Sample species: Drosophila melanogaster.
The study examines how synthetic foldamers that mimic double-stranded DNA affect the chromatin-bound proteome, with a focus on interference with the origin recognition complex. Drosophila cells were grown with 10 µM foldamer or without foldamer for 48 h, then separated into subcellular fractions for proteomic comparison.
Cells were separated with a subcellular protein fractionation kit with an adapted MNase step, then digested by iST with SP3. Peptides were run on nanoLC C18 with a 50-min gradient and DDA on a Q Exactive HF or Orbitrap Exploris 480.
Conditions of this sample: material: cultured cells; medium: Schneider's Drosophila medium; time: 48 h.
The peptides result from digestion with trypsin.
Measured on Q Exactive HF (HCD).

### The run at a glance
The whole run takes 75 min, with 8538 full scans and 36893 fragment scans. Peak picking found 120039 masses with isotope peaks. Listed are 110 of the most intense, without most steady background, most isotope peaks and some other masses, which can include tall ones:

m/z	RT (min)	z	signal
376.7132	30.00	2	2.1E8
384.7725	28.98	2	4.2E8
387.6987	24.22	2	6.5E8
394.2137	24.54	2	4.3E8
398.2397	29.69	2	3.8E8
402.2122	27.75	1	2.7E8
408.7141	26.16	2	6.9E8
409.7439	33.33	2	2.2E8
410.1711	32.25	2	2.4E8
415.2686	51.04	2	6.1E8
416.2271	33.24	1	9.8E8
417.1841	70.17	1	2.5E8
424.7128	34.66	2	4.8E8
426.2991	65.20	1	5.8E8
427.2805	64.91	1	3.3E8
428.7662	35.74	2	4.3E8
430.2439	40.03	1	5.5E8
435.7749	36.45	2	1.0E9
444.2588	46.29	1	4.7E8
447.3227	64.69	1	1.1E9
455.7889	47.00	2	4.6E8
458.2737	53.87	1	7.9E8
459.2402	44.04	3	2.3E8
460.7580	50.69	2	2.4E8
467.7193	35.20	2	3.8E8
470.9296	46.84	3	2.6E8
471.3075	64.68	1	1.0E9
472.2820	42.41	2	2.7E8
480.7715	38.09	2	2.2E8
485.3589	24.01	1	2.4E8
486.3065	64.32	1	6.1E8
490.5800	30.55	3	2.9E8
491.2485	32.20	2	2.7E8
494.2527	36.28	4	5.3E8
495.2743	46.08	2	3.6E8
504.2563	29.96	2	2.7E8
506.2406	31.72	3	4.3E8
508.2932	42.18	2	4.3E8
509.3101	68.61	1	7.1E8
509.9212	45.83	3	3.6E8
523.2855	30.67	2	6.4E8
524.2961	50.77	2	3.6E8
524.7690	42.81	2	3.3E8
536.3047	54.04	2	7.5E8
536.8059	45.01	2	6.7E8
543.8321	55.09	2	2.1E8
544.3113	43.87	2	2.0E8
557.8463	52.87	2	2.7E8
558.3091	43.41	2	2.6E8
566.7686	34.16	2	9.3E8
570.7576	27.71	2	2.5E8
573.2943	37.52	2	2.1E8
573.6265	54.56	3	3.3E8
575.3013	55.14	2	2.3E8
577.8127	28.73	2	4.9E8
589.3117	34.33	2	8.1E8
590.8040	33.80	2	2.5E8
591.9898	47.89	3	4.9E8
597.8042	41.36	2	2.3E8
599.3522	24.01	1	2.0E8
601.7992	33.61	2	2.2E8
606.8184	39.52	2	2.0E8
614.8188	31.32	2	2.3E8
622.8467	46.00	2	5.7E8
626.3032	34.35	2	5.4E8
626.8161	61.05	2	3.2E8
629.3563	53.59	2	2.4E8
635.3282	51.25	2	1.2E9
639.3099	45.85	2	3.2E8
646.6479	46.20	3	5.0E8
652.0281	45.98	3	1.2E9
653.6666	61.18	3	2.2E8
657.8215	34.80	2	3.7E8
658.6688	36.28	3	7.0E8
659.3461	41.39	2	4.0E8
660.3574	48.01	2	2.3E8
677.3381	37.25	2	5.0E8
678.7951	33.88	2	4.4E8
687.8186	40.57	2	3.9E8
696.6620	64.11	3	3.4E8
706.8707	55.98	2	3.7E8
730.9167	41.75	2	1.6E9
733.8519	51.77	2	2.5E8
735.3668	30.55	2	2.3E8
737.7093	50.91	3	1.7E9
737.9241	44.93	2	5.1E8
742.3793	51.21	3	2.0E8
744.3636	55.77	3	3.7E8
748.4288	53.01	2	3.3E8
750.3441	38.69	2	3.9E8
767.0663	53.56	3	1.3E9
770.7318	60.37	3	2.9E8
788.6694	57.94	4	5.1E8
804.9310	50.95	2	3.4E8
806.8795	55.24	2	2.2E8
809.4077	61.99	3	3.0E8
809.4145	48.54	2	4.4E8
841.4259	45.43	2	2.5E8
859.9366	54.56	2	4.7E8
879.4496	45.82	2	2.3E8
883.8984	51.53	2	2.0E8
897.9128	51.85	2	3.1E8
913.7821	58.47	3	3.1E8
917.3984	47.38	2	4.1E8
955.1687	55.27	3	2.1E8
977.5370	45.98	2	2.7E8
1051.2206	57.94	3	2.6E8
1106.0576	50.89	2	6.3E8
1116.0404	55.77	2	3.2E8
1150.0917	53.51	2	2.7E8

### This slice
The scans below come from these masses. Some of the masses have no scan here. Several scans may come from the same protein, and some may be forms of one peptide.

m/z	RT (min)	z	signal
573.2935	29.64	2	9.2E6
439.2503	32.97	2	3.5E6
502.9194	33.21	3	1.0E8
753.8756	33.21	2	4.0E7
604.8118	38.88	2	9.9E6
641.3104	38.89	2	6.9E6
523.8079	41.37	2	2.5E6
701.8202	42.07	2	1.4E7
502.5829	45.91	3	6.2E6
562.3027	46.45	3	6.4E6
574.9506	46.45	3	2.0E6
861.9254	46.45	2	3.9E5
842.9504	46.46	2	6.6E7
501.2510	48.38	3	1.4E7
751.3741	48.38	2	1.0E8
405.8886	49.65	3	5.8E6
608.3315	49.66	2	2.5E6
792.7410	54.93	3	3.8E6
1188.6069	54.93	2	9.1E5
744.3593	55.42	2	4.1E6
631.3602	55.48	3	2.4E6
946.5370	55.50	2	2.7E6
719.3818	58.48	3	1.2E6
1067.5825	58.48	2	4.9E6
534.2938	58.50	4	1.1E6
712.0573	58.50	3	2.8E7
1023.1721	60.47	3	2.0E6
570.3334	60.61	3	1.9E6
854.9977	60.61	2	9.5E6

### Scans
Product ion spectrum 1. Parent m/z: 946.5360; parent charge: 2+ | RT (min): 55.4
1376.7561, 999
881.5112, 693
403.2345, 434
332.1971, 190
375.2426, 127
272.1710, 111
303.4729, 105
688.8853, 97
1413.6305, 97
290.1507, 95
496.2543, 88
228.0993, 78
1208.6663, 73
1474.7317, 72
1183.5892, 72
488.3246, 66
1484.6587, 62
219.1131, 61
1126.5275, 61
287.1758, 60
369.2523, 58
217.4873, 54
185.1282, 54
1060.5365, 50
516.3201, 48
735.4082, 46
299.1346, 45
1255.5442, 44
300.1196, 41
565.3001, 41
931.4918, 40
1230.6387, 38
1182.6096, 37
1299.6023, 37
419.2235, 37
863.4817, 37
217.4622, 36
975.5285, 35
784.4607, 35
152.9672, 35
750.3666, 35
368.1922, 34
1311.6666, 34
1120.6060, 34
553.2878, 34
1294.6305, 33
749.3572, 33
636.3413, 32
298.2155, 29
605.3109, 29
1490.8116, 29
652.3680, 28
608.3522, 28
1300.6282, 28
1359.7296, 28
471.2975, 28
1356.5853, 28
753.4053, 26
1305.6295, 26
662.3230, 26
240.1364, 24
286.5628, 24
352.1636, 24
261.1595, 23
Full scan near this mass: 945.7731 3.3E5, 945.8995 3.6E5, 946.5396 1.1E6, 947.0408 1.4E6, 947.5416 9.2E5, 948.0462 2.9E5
Assigned peaks: y7 at 784.46 | y8 at 881.51 | y11 at 1208.67 | y13 at 1376.76 | y13(2+) at 688.89 | b2 at 185.13 | b3 at 332.20 | b4 at 403.23 | b5 at 516.32 | y10-NH3 at 1120.61 | y13-NH3 at 1359.73 | a4 at 375.24 | a5 at 488.32 | internal AF at 219.11 | internal PAA at 240.14 | internal AFA at 290.15 | internal PAAQ at 368.19 | internal PAAQQ at 496.25 | internal PPLQE at 565.30 | internal PPLQEA at 636.34
Plausible peptides:
1. IAFAIPAAQQPPLQEAVK (90%)

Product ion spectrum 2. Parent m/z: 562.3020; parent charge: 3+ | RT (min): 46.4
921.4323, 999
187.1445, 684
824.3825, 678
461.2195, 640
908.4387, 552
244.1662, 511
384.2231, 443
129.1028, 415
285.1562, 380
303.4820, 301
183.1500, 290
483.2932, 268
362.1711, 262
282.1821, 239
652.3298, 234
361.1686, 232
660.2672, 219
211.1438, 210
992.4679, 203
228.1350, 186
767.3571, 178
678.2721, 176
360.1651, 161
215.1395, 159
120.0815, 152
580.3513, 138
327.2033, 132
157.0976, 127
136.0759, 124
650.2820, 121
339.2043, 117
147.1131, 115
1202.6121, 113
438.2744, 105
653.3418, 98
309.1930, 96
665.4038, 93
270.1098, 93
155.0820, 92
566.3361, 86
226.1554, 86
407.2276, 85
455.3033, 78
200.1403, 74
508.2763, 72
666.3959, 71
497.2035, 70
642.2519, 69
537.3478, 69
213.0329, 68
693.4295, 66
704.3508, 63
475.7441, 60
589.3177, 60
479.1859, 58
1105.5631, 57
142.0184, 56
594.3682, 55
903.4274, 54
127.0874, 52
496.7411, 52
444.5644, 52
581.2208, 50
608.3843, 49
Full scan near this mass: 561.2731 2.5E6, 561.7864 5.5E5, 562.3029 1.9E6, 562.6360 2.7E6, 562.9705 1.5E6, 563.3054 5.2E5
Assigned peaks: y1 at 147.11 | y2 at 244.17 | y3 at 407.23 | y4 at 508.28 | y6 at 652.33 | y7 at 767.36 | y8 at 824.38 | y9 at 921.43 | y9(2+) at 461.22 | y10 at 992.47 | y10(2+) at 496.74 | y11 at 1105.56 | y12 at 1202.61 | b2 at 157.10 | b3 at 285.16 | b4 at 384.22 | b5 at 483.29 | b6 at 580.35 | b7 at 693.43 | y2-H2O at 226.16 | y9-H2O at 903.43 | a2 at 129.10 | internal PG-CO at 127.09 | internal PG at 155.08 | internal PI-CO at 183.15 | internal VQ-CO at 200.14 | internal PI at 211.14 | internal VQ at 228.14 | internal PGD at 270.11 | internal PIA at 282.18 | internal VQV at 327.20 | internal IAPG at 339.20 | internal TYP at 362.17 | imm. Y at 136.08
Plausible peptides:
1. GVQVVPIAPGDGSTYPK (99%)

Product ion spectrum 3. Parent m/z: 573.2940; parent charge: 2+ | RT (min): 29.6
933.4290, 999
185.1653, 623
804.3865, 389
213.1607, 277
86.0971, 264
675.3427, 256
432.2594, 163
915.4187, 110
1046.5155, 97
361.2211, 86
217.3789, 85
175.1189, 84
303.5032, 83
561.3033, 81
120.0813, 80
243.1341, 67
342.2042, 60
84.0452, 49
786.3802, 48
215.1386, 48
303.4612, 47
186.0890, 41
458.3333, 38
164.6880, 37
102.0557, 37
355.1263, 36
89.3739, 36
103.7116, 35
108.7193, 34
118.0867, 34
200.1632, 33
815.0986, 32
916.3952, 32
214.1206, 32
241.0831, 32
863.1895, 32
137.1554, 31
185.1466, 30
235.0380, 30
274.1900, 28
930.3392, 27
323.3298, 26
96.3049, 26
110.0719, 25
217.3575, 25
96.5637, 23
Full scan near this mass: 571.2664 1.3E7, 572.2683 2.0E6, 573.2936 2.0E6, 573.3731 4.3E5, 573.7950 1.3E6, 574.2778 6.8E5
Assigned peaks: y1 at 175.12 | y2 at 274.19 | y3 at 361.22 | y4 at 432.26 | y5 at 561.30 | y6 at 675.34 | y7 at 804.39 | y8 at 933.43 | y9 at 1046.52 | b2 at 213.16 | b3 at 342.20 | y7-H2O at 786.38 | y8-H2O at 915.42 | y8-NH3 at 916.40 | a2 at 185.17 | internal LE-CO at 215.14 | internal LE at 243.13 | imm. E-H2O at 84.05 | imm. L/I at 86.10 | imm. E at 102.06
Plausible peptides:
1. VLEENEASVR (99%)

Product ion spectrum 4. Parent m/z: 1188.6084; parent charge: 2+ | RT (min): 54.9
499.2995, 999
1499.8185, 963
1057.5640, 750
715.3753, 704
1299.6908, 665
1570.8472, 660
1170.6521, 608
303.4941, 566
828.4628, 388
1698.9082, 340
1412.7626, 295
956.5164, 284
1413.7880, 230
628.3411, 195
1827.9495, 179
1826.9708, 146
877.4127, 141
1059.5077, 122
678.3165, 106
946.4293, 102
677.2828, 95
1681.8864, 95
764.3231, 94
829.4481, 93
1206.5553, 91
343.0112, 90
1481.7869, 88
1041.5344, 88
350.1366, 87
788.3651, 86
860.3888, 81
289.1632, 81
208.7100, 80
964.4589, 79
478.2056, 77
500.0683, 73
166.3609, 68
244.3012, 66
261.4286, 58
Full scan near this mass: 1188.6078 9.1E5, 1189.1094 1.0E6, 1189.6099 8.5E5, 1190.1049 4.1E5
Assigned peaks: y2 at 289.16 | y4 at 499.30 | y5 at 628.34 | y6 at 715.38 | y7 at 828.46 | y8 at 956.52 | y9 at 1057.56 | y10 at 1170.65 | y11 at 1299.69 | y12 at 1412.76 | y13 at 1499.82 | y14 at 1570.85 | y15 at 1698.91 | y16 at 1826.97 | b6 at 678.32 | b8 at 877.41 | b11 at 1206.56 | y13-H2O at 1481.79 | y15-NH3 at 1681.89 | b7-H2O at 788.37 | b8-NH3 at 860.39 | b9-H2O at 946.43 | b10-H2O at 1059.51 | internal YGE at 350.14
Plausible peptides:
1. LSYGEQQASLEITQISEPINR (99%)

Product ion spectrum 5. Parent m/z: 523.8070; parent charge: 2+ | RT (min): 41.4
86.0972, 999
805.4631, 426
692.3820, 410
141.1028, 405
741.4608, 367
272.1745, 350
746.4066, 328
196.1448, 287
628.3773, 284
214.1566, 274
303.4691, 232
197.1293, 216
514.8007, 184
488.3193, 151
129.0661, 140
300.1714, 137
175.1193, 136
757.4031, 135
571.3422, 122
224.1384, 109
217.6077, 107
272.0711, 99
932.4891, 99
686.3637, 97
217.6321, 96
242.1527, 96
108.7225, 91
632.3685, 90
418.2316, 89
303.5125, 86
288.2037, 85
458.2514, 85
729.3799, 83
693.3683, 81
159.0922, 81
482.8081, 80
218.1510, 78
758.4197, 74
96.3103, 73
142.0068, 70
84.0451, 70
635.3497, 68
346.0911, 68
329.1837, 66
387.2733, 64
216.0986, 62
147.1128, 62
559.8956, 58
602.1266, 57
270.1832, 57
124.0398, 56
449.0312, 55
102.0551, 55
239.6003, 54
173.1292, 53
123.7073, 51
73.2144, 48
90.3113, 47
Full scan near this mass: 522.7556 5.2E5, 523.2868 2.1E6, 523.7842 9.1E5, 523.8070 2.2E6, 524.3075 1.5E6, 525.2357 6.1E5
Assigned peaks: y1 at 175.12 | y2 at 288.20 | y3 at 387.27 | y4 at 488.32 | y5 at 635.35 | y6 at 692.38 | y7 at 805.46 | b2 at 242.15 | y6-CH4SO at 628.38 | y7-CH4SO at 741.46 | b2-H2O at 224.14 | a2 at 214.16 | parent-H2O(2+) at 514.80 | imm. Q-NH3 at 84.05 | imm. L/I at 86.10
Plausible peptides:
1. QILGM(+15.99)TVLR (99%)

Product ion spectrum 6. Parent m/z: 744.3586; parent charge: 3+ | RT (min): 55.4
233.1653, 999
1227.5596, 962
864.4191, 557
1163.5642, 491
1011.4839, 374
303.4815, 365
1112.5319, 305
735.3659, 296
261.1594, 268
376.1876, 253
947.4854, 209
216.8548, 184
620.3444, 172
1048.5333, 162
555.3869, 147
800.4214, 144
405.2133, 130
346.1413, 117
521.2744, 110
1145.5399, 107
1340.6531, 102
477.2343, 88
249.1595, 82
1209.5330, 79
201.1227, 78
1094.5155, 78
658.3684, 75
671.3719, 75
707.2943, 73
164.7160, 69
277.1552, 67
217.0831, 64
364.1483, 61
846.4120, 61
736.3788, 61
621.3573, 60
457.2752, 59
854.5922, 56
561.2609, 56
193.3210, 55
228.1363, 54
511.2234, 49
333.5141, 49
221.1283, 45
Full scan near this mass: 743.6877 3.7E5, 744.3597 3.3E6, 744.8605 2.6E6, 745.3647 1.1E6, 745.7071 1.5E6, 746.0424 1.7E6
Assigned peaks: none made
Plausible peptides: no confident match

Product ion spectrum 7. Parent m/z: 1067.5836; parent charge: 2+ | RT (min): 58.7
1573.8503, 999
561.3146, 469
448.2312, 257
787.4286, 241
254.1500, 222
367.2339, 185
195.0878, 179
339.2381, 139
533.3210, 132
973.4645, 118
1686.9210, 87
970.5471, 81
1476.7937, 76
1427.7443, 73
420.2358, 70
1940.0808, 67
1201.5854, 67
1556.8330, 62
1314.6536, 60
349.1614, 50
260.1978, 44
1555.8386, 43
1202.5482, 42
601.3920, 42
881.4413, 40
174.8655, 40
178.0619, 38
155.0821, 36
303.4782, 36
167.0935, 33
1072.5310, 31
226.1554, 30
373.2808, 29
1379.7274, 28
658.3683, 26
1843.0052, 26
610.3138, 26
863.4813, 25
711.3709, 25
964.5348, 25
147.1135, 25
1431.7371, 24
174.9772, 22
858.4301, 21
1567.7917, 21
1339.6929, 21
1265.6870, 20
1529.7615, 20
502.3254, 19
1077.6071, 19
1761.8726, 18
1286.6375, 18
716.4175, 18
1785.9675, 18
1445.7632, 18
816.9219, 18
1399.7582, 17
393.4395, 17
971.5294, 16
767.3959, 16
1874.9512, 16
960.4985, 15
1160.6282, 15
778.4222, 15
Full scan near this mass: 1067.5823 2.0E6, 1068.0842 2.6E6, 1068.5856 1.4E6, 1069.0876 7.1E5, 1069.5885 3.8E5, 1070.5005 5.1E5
Assigned peaks: y1 at 147.11 | y2 at 260.20 | y3 at 373.28 | y4 at 502.33 | y5 at 601.39 | y6 at 716.42 | y7 at 863.48 | y8 at 964.53 | y9 at 1077.61 | y11 at 1265.69 | y12 at 1379.73 | y13 at 1476.79 | y14 at 1573.85 | y14(2+) at 787.43 | y15 at 1686.92 | y16 at 1785.97 | y17 at 1843.01 | y18 at 1940.08 | y18(2+) at 970.55 | b2 at 195.09 | b4 at 349.16 | b5 at 448.23 | b6 at 561.31 | b7 at 658.37 | b15(2+) at 767.40 | b16(2+) at 816.92 | b17 at 1761.87 | b17(2+) at 881.44 | b18 at 1874.95 | y14-H2O at 1555.84 | y14-NH3 at 1556.83 | y14-H2O(2+) at 778.42 | a2 at 167.09 | a5 at 420.24 | a6 at 533.32 | internal PG at 155.08 | internal PGV at 254.15 | internal PGVI at 367.23
Plausible peptides:
1. GHPGVIPPNSTLTFDVELLK (99%)

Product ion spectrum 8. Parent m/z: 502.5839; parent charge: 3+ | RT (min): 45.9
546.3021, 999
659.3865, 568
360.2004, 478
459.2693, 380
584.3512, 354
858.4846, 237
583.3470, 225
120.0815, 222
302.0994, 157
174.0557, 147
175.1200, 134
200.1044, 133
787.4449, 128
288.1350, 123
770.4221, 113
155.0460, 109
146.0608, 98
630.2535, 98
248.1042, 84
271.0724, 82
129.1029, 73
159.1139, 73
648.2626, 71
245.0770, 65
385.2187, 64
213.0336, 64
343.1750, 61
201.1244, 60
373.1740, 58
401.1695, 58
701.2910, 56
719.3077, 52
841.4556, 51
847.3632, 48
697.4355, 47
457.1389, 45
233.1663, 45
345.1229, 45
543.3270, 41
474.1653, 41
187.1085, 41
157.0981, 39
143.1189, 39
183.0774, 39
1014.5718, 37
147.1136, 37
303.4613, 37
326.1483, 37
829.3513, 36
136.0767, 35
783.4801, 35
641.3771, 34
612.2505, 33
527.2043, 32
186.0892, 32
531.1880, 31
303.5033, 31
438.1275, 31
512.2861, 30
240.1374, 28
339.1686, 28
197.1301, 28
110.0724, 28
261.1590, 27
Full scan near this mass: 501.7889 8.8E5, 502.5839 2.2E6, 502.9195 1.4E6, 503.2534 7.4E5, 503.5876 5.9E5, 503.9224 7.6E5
Assigned peaks: y1 at 175.12 | y3 at 360.20 | y4 at 459.27 | y5 at 546.30 | y6 at 659.39 | y7 at 787.44 | y8 at 858.48 | y10 at 1014.57 | b2 at 248.10 | b6 at 648.26 | b7 at 719.31 | b8 at 847.36 | y3-NH3 at 343.18 | y6-H2O at 641.38 | y7-NH3 at 770.42 | y7-H2O(2+) at 385.22 | y8-NH3 at 841.46 | b3-H2O at 345.12 | b4-H2O at 474.17 | b5-H2O at 531.19 | b6-H2O at 630.25 | b7-H2O at 701.29 | b8-H2O at 829.35 | internal GV-CO at 129.10 | internal GV at 157.10 | internal SV-CO at 159.11 | internal GQ at 186.09 | internal SV at 187.11 | internal AQ at 200.10 | internal LS at 201.12 | internal DE at 245.08 | internal DEG at 302.10 | internal DEGV at 401.17
Plausible peptides:
1. GW(+3.99)DEGVAQLSVGQR (90%)

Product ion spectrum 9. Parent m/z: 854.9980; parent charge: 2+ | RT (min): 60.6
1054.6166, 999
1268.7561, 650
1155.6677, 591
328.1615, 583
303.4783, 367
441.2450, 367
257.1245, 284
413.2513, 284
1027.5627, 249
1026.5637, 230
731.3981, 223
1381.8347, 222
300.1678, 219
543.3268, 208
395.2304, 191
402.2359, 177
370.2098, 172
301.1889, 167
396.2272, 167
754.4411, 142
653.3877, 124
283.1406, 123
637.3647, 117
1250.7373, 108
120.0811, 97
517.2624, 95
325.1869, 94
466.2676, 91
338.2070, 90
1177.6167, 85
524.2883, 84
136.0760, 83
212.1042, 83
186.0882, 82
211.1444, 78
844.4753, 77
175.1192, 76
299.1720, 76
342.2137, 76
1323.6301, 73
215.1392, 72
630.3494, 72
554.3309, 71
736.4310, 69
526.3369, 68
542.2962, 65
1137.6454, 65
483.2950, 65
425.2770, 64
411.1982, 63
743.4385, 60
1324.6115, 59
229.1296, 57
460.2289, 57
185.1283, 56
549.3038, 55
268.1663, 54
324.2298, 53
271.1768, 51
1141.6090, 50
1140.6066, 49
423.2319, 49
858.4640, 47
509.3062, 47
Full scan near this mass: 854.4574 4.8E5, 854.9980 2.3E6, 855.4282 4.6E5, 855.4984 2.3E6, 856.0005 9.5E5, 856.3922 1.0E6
Assigned peaks: y3 at 301.19 | y4 at 402.24 | y5 at 517.26 | y6 at 630.35 | y7 at 731.40 | y8 at 844.48 | y10 at 1054.62 | y11 at 1155.67 | y12 at 1268.76 | y13 at 1381.83 | b4 at 257.12 | b5 at 328.16 | b6 at 441.25 | b7 at 554.33 | y11-H2O at 1137.65 | y12-H2O at 1250.74 | b6-H2O at 423.23 | b8-H2O at 637.36 | a4 at 229.13 | a5 at 300.17 | a6 at 413.25 | a7 at 526.34 | internal AI at 185.13 | internal AGG at 186.09 | internal PL at 211.14 | internal LT at 215.14 | internal GGAI at 299.17 | internal PLI at 324.23 | internal ILTP at 425.28 | internal PLITLD at 653.39
Plausible peptides:
1. AAGGAILTPLITLDTPGK (99%)

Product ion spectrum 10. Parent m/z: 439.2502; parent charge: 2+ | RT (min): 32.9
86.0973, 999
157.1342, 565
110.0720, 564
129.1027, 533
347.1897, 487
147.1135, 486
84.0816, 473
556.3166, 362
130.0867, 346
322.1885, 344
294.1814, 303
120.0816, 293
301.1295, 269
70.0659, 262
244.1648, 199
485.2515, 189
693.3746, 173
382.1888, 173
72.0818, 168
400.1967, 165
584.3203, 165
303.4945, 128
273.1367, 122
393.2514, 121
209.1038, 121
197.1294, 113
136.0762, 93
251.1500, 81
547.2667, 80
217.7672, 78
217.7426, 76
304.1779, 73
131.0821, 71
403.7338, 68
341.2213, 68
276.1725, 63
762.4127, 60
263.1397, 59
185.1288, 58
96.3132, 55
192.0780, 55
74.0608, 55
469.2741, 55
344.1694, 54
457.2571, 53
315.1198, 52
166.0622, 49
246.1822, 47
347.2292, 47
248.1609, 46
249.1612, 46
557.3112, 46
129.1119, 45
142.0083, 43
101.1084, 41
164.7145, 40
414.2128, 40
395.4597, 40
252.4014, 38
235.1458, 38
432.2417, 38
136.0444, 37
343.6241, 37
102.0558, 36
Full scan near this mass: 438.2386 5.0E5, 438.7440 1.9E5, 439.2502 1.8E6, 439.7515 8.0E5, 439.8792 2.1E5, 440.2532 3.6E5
Assigned peaks: y1 at 147.11 | y2 at 294.18 | y3 at 393.25 | y4 at 556.32 | y5 at 693.37 | y5(2+) at 347.19 | y6(2+) at 403.73 | b2 at 185.13 | b3 at 322.19 | b4 at 485.25 | b5 at 584.32 | y1-H2O at 129.10 | y1-NH3 at 130.09 | y2-H2O at 276.17 | b3-H2O at 304.18 | a2 at 157.13 | a4 at 457.26 | internal YV-CO at 235.15 | internal LH at 251.15 | internal YV at 263.14 | internal HY-CO at 273.14 | internal HY at 301.13 | internal HYV at 400.20 | internal LHY at 414.21 | internal HYVF at 547.27 | imm. V at 72.08 | imm. K-NH3 at 84.08 | imm. L/I at 86.10 | imm. K at 101.11 | imm. H at 110.07 | imm. F at 120.08 | imm. Y at 136.08
Plausible peptides:
1. ALHYVFK (99%)

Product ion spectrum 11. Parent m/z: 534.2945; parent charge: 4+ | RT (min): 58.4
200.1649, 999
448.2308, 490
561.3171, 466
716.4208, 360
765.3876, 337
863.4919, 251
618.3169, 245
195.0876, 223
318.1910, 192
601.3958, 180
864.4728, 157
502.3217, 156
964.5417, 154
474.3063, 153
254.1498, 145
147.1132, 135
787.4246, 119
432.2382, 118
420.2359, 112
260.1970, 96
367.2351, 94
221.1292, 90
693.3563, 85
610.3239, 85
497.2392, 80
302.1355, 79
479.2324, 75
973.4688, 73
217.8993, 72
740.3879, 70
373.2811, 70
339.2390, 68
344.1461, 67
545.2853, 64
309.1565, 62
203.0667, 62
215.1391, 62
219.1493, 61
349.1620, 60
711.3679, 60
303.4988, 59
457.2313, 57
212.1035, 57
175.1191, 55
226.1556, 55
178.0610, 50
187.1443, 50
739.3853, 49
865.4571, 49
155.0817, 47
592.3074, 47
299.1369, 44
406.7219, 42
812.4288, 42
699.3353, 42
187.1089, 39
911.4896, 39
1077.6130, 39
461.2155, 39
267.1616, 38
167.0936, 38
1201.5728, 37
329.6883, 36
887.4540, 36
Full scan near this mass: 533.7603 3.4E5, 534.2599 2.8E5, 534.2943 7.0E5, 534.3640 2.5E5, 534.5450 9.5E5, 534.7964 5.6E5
Same neutral mass as scan 7, at another charge and at about the same time. The peaks in common include that scan's y3, y4, y5, y6, y7, y8, y9 and y14(2+).
Assigned peaks: y1 at 147.11 | y2 at 260.20 | y3 at 373.28 | y3(2+) at 187.14 | y4 at 502.32 | y5 at 601.40 | y6 at 716.42 | y7 at 863.49 | y8 at 964.54 | y9 at 1077.61 | y14(2+) at 787.42 | b2 at 195.09 | b4 at 349.16 | b5 at 448.23 | b6 at 561.32 | b7(2+) at 329.69 | a2 at 167.09 | a5 at 420.24 | internal PGV at 254.15 | internal PNS at 299.14 | internal PPN at 309.16 | internal DVE at 344.15 | internal PGVI at 367.24 | internal DVEL at 457.23 | internal PPNST at 497.24 | internal PPNSTL at 610.32
Plausible peptides:
1. GHPGVIPPNSTLTFDVELLK (99%)

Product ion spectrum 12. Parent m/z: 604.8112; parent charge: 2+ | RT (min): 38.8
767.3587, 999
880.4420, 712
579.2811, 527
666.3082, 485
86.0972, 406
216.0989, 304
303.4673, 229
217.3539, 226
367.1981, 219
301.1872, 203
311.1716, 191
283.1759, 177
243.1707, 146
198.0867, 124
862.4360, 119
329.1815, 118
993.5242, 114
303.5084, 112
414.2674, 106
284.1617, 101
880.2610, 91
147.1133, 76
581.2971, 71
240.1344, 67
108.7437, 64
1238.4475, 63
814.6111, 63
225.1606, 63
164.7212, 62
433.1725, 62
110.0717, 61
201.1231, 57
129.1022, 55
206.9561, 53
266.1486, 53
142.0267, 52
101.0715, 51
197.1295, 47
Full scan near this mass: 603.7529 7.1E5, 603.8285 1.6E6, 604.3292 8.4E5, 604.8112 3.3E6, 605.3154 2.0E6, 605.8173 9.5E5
Assigned peaks: y1 at 147.11 | y3 at 367.20 | y5 at 579.28 | y6 at 666.31 | y7 at 767.36 | y8 at 880.44 | y9 at 993.52 | b3 at 216.10 | b4 at 329.18 | y1-H2O at 129.10 | y8-H2O at 862.44 | b3-H2O at 198.09 | b4-H2O at 311.17 | a2 at 101.07 | a4 at 301.19 | internal SL at 201.12 | internal PDGY at 433.17 | imm. L/I at 86.10
Plausible peptides:
1. AGSLLTSPDGYK (99%)

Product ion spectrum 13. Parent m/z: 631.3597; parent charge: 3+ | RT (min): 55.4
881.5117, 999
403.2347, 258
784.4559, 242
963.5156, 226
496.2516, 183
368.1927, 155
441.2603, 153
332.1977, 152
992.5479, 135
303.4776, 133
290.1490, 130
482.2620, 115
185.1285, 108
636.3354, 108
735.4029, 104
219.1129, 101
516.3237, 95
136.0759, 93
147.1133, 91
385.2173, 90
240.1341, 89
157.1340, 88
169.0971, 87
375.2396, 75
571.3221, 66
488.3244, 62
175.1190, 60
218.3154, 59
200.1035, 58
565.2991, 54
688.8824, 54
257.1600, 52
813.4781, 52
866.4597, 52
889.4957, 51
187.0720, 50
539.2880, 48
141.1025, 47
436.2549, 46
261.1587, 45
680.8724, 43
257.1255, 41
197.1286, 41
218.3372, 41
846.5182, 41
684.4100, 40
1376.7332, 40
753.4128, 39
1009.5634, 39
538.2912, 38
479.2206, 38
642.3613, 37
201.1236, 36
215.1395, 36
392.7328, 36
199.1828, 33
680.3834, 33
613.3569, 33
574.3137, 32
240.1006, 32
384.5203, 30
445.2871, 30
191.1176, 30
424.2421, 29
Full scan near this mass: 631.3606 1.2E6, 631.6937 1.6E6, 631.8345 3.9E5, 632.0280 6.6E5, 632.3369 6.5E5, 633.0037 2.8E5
The same neutral mass as scan 1, in a different charge state and at about the same time. Shared peaks include scan 1's b2, b3, b4, b5, y7, y8 and y13(2+).
Assigned peaks: y1 at 147.11 | y7 at 784.46 | y7(2+) at 392.73 | y8 at 881.51 | y8(2+) at 441.26 | y9 at 1009.56 | y13(2+) at 688.88 | b2 at 185.13 | b3 at 332.20 | b4 at 403.23 | b5 at 516.32 | b7 at 684.41 | y9-NH3 at 992.55 | a2 at 157.13 | a4 at 375.24 | a5 at 488.32 | internal PA-CO at 141.10 | internal PA at 169.10 | internal AF-CO at 191.12 | internal AQ at 200.10 | internal AF at 219.11 | internal PAA at 240.13 | internal QQ at 257.13 | internal AFA at 290.15 | internal PAAQ at 368.19 | internal QPPL at 436.25 | internal PAAQQ at 496.25 | internal PLQEA at 539.29 | internal PPLQE at 565.30 | internal PPLQEA at 636.34
Plausible peptides:
1. IAFAIPAAQQPPLQEAVK (99%)

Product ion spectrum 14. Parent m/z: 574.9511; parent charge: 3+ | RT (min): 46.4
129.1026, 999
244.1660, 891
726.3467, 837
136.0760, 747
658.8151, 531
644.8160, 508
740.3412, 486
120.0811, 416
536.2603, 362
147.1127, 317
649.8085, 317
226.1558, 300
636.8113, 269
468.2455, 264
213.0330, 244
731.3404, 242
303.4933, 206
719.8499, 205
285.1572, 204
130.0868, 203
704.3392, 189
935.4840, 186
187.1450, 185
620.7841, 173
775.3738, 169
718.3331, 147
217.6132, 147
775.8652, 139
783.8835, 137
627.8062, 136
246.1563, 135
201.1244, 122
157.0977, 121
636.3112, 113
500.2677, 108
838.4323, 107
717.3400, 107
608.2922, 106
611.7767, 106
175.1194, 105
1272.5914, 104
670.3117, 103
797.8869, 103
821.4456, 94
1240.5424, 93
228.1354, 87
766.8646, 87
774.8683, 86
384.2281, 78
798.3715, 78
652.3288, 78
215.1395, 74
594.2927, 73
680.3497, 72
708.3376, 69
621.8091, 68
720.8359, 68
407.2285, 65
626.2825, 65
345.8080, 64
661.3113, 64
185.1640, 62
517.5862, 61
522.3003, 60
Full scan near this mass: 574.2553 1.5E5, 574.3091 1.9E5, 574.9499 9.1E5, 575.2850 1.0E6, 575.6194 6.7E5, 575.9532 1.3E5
Relative to scan 2, this peptide measures about 37.95 Da heavier. The peaks in common include that scan's b2, b3, b4, y1, y2, y3 and y6. Shifted by that mass: scan 2's y12 to 1240.54.
Assigned peaks: y1 at 147.11 | y2 at 244.17 | y3 at 407.23 | y6 at 652.33 | y12 at 1240.54 | y12(2+) at 620.78 | y13(2+) at 670.31 | y14(2+) at 719.85 | y15(2+) at 783.88 | b2 at 157.10 | b3 at 285.16 | b4 at 384.23 | y1-NH3 at 130.09 | y2-H2O at 226.16 | y12-H2O(2+) at 611.78 | y13-H2O(2+) at 661.31 | y15-H2O(2+) at 774.87 | y15-NH3(2+) at 775.37 | a2 at 129.10 | imm. Y at 136.08
Plausible peptides:
1. GVQVVPIAPGDGSTYPK with a calcium ion in place of two protons (+37.947 Da); the site is not settled (90%)

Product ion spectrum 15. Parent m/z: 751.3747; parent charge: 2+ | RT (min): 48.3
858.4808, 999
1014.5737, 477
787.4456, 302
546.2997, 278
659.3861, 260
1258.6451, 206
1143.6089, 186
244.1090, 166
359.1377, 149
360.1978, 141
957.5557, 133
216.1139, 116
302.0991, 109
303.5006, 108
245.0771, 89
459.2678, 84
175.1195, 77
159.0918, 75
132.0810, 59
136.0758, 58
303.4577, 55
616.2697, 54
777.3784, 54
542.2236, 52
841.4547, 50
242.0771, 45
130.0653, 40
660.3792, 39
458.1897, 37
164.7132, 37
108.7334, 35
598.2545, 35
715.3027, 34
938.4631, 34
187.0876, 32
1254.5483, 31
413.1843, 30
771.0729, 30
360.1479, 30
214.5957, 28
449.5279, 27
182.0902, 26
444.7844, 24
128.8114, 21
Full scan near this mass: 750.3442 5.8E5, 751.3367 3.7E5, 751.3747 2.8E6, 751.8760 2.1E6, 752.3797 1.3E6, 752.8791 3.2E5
Against scan 8, this peptide measures about 4.00 Da lighter. Recurring here: that scan's y1, y3, y4, y5, y6, y7, y8 and y10. Moved by the same mass: scan 8's b2 to 244.11, b7 to 715.30.
Assigned peaks: y1 at 175.12 | y3 at 360.20 | y4 at 459.27 | y5 at 546.30 | y6 at 659.39 | y7 at 787.45 | y8 at 858.48 | y9 at 957.56 | y10 at 1014.57 | y11 at 1143.61 | y12 at 1258.65 | b2 at 244.11 | b3 at 359.14 | b7 at 715.30 | y8-NH3 at 841.45 | a2 at 216.11 | internal DE at 245.08 | internal DEG at 302.10 | imm. W at 159.09
Plausible peptides:
1. GWDEGVAQLSVGQR (99%)

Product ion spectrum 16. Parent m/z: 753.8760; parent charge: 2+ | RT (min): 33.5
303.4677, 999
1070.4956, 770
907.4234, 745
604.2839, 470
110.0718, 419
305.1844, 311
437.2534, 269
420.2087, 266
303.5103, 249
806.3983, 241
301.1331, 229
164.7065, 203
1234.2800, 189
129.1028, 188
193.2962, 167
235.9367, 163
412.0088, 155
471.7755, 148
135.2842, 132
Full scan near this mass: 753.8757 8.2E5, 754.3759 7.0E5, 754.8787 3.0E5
Assigned peaks: y3 at 305.18 | y4 at 420.21 | y8 at 806.40 | y9 at 907.42 | y10 at 1070.50 | y11(2+) at 604.28 | b4 at 437.25 | y1-H2O at 129.10 | imm. H at 110.07
Plausible peptides:
1. VTVHYTGTLDDGTK (90%)

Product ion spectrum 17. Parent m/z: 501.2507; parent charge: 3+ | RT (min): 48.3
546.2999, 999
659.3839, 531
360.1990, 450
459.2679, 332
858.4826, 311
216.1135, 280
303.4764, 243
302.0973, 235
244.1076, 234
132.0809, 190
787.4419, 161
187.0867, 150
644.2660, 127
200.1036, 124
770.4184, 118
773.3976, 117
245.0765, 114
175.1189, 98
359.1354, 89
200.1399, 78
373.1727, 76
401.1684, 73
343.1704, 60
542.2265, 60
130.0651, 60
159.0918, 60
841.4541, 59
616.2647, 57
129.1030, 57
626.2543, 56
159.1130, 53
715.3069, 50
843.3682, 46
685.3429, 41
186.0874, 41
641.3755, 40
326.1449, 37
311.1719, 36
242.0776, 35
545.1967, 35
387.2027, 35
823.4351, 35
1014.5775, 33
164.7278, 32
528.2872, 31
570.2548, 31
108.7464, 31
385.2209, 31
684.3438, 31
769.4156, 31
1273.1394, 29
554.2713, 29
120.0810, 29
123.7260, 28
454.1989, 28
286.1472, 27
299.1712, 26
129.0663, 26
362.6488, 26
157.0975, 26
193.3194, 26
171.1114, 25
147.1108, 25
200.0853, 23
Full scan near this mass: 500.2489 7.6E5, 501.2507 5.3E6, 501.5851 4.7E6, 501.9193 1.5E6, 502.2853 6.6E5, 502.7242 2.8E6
The same neutral mass as scan 15, in a different charge state and at about the same time. Recurring here: that scan's y1, y3, y4, y5, y6, y7, y8 and y10.
Assigned peaks: y1 at 175.12 | y3 at 360.20 | y4 at 459.27 | y5 at 546.30 | y6 at 659.38 | y7 at 787.44 | y8 at 858.48 | y10 at 1014.58 | b2 at 244.11 | b3 at 359.14 | b5 at 545.20 | b6 at 644.27 | b7 at 715.31 | b8 at 843.37 | y2-NH3 at 286.15 | y3-NH3 at 343.17 | y5-H2O at 528.29 | y6-H2O at 641.38 | y7-NH3 at 770.42 | y7-H2O(2+) at 385.22 | y8-NH3 at 841.45 | b6-H2O at 626.25 | a2 at 216.11 | internal GV-CO at 129.10 | internal GV at 157.10 | internal VA at 171.11 | internal GQ at 186.09 | internal AQ at 200.10 | internal DE at 245.08 | internal VAQ at 299.17 | internal DEG at 302.10 | internal DEGV at 401.17 | imm. W at 159.09
Plausible peptides:
1. GWDEGVAQLSVGQR (99%)

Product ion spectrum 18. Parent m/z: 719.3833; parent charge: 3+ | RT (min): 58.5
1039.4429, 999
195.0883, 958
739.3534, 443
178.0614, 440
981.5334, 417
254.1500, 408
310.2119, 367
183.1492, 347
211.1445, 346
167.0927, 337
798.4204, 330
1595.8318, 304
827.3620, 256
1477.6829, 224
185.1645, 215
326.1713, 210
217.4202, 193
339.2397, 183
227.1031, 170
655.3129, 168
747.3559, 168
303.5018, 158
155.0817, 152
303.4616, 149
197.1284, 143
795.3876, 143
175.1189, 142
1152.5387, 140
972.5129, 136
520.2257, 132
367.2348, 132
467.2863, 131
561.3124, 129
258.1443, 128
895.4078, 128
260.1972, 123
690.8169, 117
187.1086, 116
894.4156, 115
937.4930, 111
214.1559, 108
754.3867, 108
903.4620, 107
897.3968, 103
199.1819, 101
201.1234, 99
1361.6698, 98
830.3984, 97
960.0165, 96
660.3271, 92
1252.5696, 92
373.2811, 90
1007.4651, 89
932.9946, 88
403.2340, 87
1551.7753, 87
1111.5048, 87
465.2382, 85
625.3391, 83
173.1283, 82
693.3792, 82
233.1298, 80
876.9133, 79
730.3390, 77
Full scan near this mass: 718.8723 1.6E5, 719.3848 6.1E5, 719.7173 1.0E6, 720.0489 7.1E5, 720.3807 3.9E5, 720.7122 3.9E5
Assigned peaks: y2 at 260.20 | y3 at 373.28 | y14 at 1595.83 | y14(2+) at 798.42 | y18(2+) at 981.53 | b2 at 195.09 | b6 at 561.31 | a2 at 167.09 | internal PGV at 254.15 | internal VIP at 310.21 | internal PGVI at 367.23
Plausible peptides:
1. GHPGVIPPNSTLTFDVELLK, carrying a sodium ion in place of a proton (+21.982 Da) at an undetermined site (40%)

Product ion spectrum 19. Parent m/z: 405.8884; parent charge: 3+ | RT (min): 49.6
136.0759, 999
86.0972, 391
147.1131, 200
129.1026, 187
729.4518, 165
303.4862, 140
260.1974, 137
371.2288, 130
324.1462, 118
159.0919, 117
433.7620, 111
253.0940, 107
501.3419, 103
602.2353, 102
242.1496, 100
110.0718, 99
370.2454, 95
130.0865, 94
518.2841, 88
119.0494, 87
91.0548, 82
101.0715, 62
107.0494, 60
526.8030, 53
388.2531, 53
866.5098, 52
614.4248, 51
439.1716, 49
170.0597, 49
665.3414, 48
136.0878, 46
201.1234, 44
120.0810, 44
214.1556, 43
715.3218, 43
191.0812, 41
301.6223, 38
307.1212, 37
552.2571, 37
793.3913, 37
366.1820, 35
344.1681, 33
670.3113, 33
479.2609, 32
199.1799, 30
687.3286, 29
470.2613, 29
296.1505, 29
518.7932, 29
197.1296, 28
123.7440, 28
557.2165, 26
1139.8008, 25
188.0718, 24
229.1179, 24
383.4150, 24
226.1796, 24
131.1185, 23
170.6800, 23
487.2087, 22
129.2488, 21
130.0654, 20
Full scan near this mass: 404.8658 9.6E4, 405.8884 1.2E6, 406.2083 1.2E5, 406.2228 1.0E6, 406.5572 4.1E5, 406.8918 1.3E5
Assigned peaks: y1 at 147.11 | y2 at 260.20 | y3 at 388.25 | y4 at 501.34 | y5 at 614.42 | y6 at 729.45 | y7 at 866.51 | y7(2+) at 433.76 | y8(2+) at 526.80 | b3 at 487.21 | b4 at 602.24 | b4(2+) at 301.62 | b5 at 715.32 | y1-H2O at 129.10 | y1-NH3 at 130.09 | y3-H2O at 370.25 | y3-NH3 at 371.23 | y8-NH3(2+) at 518.28 | a5 at 687.33 | internal DL-CO at 201.12 | internal LQ-CO at 214.16 | internal DL at 229.12 | internal LQ at 242.15 | internal HD at 253.09 | internal WH-CO at 296.15 | internal WH at 324.15 | internal WHD at 439.17 | internal DLLQ at 470.26 | internal HDLL at 479.26 | internal WHDL at 552.26 | imm. L/I at 86.10 | imm. Q at 101.07 | imm. H at 110.07 | imm. Y at 136.08 | imm. W at 159.09
Plausible peptides:
1. YWHDLLQLK (99%)

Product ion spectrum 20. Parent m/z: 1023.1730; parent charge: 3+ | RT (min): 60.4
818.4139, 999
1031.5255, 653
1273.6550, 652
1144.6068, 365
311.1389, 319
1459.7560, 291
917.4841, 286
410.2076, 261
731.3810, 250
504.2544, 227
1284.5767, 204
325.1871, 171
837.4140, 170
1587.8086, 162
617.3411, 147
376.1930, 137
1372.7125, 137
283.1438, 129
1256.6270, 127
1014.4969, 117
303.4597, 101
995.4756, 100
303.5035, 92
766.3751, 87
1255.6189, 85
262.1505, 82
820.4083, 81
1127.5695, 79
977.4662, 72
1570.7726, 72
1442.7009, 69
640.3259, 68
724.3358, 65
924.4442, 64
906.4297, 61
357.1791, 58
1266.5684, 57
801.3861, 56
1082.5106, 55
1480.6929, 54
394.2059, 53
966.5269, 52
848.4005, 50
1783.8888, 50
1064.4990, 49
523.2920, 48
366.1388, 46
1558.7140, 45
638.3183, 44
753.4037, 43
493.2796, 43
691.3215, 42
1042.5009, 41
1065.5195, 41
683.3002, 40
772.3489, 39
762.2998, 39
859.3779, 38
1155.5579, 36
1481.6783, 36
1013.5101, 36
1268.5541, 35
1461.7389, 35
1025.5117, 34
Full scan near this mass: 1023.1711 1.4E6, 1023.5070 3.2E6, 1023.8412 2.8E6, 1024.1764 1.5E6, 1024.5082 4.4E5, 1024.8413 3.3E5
Assigned peaks: y2 at 262.15 | y3 at 376.19 | y4 at 504.25 | y5 at 617.34 | y6 at 731.38 | y7 at 818.41 | y8 at 917.48 | y9 at 1031.53 | y10 at 1144.61 | y11 at 1273.66 | y12 at 1372.71 | y13 at 1459.76 | y14 at 1587.81 | b2 at 311.14 | b3 at 410.21 | b4 at 523.29 | b5 at 638.32 | b6 at 766.38 | b7 at 837.41 | b8 at 924.44 | b9 at 995.48 | b10 at 1082.51 | b12 at 1284.58 | b14 at 1480.69 | y7-NH3 at 801.39 | y9-H2O at 1013.51 | y9-NH3 at 1014.50 | y10-NH3 at 1127.57 | y11-NH3 at 1256.63 | y14-NH3 at 1570.77 | b8-H2O at 906.43 | b9-H2O at 977.47 | b10-H2O at 1064.50 | b12-H2O at 1266.57 | a2 at 283.14 | internal PVQ at 325.19 | internal IDQ at 357.18 | internal PVQSVE at 640.33
Plausible peptides:
1. FYVIDQASASSDPVQSVELNVSNLQNSR (99%)

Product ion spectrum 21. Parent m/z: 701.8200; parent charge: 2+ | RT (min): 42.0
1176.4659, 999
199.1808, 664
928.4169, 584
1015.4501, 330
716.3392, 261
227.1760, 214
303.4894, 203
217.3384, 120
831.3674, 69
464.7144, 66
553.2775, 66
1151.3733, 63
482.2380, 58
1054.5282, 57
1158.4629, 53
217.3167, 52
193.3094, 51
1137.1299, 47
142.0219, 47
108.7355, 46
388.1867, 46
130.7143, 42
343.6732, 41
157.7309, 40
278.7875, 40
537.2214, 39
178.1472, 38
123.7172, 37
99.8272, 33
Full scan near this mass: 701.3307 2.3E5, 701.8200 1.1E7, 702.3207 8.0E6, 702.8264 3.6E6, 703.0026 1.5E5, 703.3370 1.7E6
Assigned peaks: y4 at 482.24 | y5 at 553.28 | y6 at 716.34 | y7 at 831.37 | y8 at 928.42 | y8(2+) at 464.71 | y9 at 1015.45 | y10 at 1176.47 | b2 at 227.18 | b3 at 388.19 | y10-H2O at 1158.46 | a2 at 199.18
Plausible peptides:
1. LIC[+58.0055]SPDYAYGSR (90%)

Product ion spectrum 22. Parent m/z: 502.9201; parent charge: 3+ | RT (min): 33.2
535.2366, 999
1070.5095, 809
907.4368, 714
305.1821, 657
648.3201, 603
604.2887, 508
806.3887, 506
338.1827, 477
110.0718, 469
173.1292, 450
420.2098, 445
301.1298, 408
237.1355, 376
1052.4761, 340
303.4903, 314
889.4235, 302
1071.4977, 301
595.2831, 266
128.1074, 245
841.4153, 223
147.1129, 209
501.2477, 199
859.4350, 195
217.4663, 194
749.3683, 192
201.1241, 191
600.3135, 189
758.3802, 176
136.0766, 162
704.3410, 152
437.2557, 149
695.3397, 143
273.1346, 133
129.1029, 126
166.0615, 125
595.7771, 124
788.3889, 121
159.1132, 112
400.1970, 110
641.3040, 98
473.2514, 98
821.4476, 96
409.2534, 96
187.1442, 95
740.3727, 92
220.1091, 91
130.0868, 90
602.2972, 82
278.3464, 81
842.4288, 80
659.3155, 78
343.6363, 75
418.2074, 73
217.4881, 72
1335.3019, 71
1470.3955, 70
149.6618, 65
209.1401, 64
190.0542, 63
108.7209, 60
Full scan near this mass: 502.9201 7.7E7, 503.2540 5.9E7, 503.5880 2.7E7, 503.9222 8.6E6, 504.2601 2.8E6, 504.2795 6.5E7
Same neutral mass as scan 16, at another charge and at about the same time. Shared peaks include scan 16's b4, y3, y4, y8, y9, y10 and y11(2+).
Assigned peaks: y1 at 147.11 | y3 at 305.18 | y4 at 420.21 | y5 at 535.24 | y6 at 648.32 | y7 at 749.37 | y8 at 806.39 | y9 at 907.44 | y10 at 1070.51 | y11(2+) at 604.29 | y13(2+) at 704.34 | b2 at 201.12 | b4 at 437.26 | b5 at 600.31 | b7 at 758.38 | b8 at 859.44 | y1-H2O at 129.10 | y1-NH3 at 130.09 | y9-H2O at 889.42 | y11-H2O(2+) at 595.28 | y13-H2O(2+) at 695.34 | b7-H2O at 740.37 | b8-H2O at 841.42 | a2 at 173.13 | a4 at 409.25 | internal VH-CO at 209.14 | internal VH at 237.14 | internal HY-CO at 273.13 | internal HY at 301.13 | internal TVH at 338.18 | internal VHY at 400.20 | internal TVHY at 501.25 | imm. H at 110.07 | imm. Y at 136.08
Plausible peptides:
1. VTVHYTGTLDDGTK (99%)

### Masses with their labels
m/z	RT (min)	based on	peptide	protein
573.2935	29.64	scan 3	VLEENEASVR	LD36566p (Q7K0S8)
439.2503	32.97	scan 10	ALHYVFK	LD36566p (Q7K0S8)
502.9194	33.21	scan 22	VTVHYTGTLDDGTK	Fkbp12
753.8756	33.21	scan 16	VTVHYTGTLDDGTK	Fkbp12
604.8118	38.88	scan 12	AGSLLTSPDGYK	LD36566p (Q7K0S8)
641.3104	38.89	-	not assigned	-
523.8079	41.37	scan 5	QILGM(+15.99)TVLR	LD36566p (Q7K0S8)
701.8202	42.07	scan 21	LIC[+58.0055]SPDYAYGSR	Fkbp12
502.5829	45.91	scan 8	GW(+3.99)DEGVAQLSVGQR	Fkbp12
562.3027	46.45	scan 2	GVQVVPIAPGDGSTYPK	Fkbp12
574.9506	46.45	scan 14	GVQVVPIAPGDGSTYPK with a calcium ion in place of two protons (+37.947 Da) (unlocalised)	Fkbp12
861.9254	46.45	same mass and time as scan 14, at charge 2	GVQVVPIAPGDGSTYPK + a calcium ion in place of two protons (+37.947 Da) (site open)	Fkbp12
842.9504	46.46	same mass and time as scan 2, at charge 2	GVQVVPIAPGDGSTYPK	Fkbp12
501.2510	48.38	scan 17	GWDEGVAQLSVGQR	Fkbp12
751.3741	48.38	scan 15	GWDEGVAQLSVGQR	Fkbp12
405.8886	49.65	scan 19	YWHDLLQLK	LD36566p (Q7K0S8)
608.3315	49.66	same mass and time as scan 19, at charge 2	YWHDLLQLK	LD36566p (Q7K0S8)
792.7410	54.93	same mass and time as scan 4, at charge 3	LSYGEQQASLEITQISEPINR	LD36566p (Q7K0S8)
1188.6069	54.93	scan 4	LSYGEQQASLEITQISEPINR	LD36566p (Q7K0S8)
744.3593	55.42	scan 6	not assigned	-
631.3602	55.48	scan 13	IAFAIPAAQQPPLQEAVK	LD36566p (Q7K0S8)
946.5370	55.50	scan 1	IAFAIPAAQQPPLQEAVK	LD36566p (Q7K0S8)
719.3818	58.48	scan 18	GHPGVIPPNSTLTFDVELLK, carrying a sodium ion in place of a proton (+21.982 Da) at an undetermined site (only a guess)	Fkbp12, if the peptide is right
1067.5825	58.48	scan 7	GHPGVIPPNSTLTFDVELLK	Fkbp12
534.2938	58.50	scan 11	GHPGVIPPNSTLTFDVELLK	Fkbp12
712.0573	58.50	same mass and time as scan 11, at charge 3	GHPGVIPPNSTLTFDVELLK	Fkbp12
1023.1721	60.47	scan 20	FYVIDQASASSDPVQSVELNVSNLQNSR	LD36566p (Q7K0S8)
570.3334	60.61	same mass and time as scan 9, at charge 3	AAGGAILTPLITLDTPGK	LD36566p (Q7K0S8)
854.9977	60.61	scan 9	AAGGAILTPLITLDTPGK	LD36566p (Q7K0S8)

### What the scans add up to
- Scans 1, 3, 4, 5, 9, 10, 12, 13, 19 and 20: 9 peptides of LD36566p (CG1532, Q7K0S8). These scans cover residues 13-19, 32-40, 121-160, 162-201 and 208-243 of its 293 residues.
- Scans 2, 7, 8, 11, 14, 15, 16, 17, 21 and 22: 5 peptides of Peptidyl-prolyl cis-trans isomerase Fkbp12 (Fkbp12, P48375). These scans cover residues 2-18, 23-36, 59-72 and 75-106 of its 108 residues. Scan 18 may belong here too.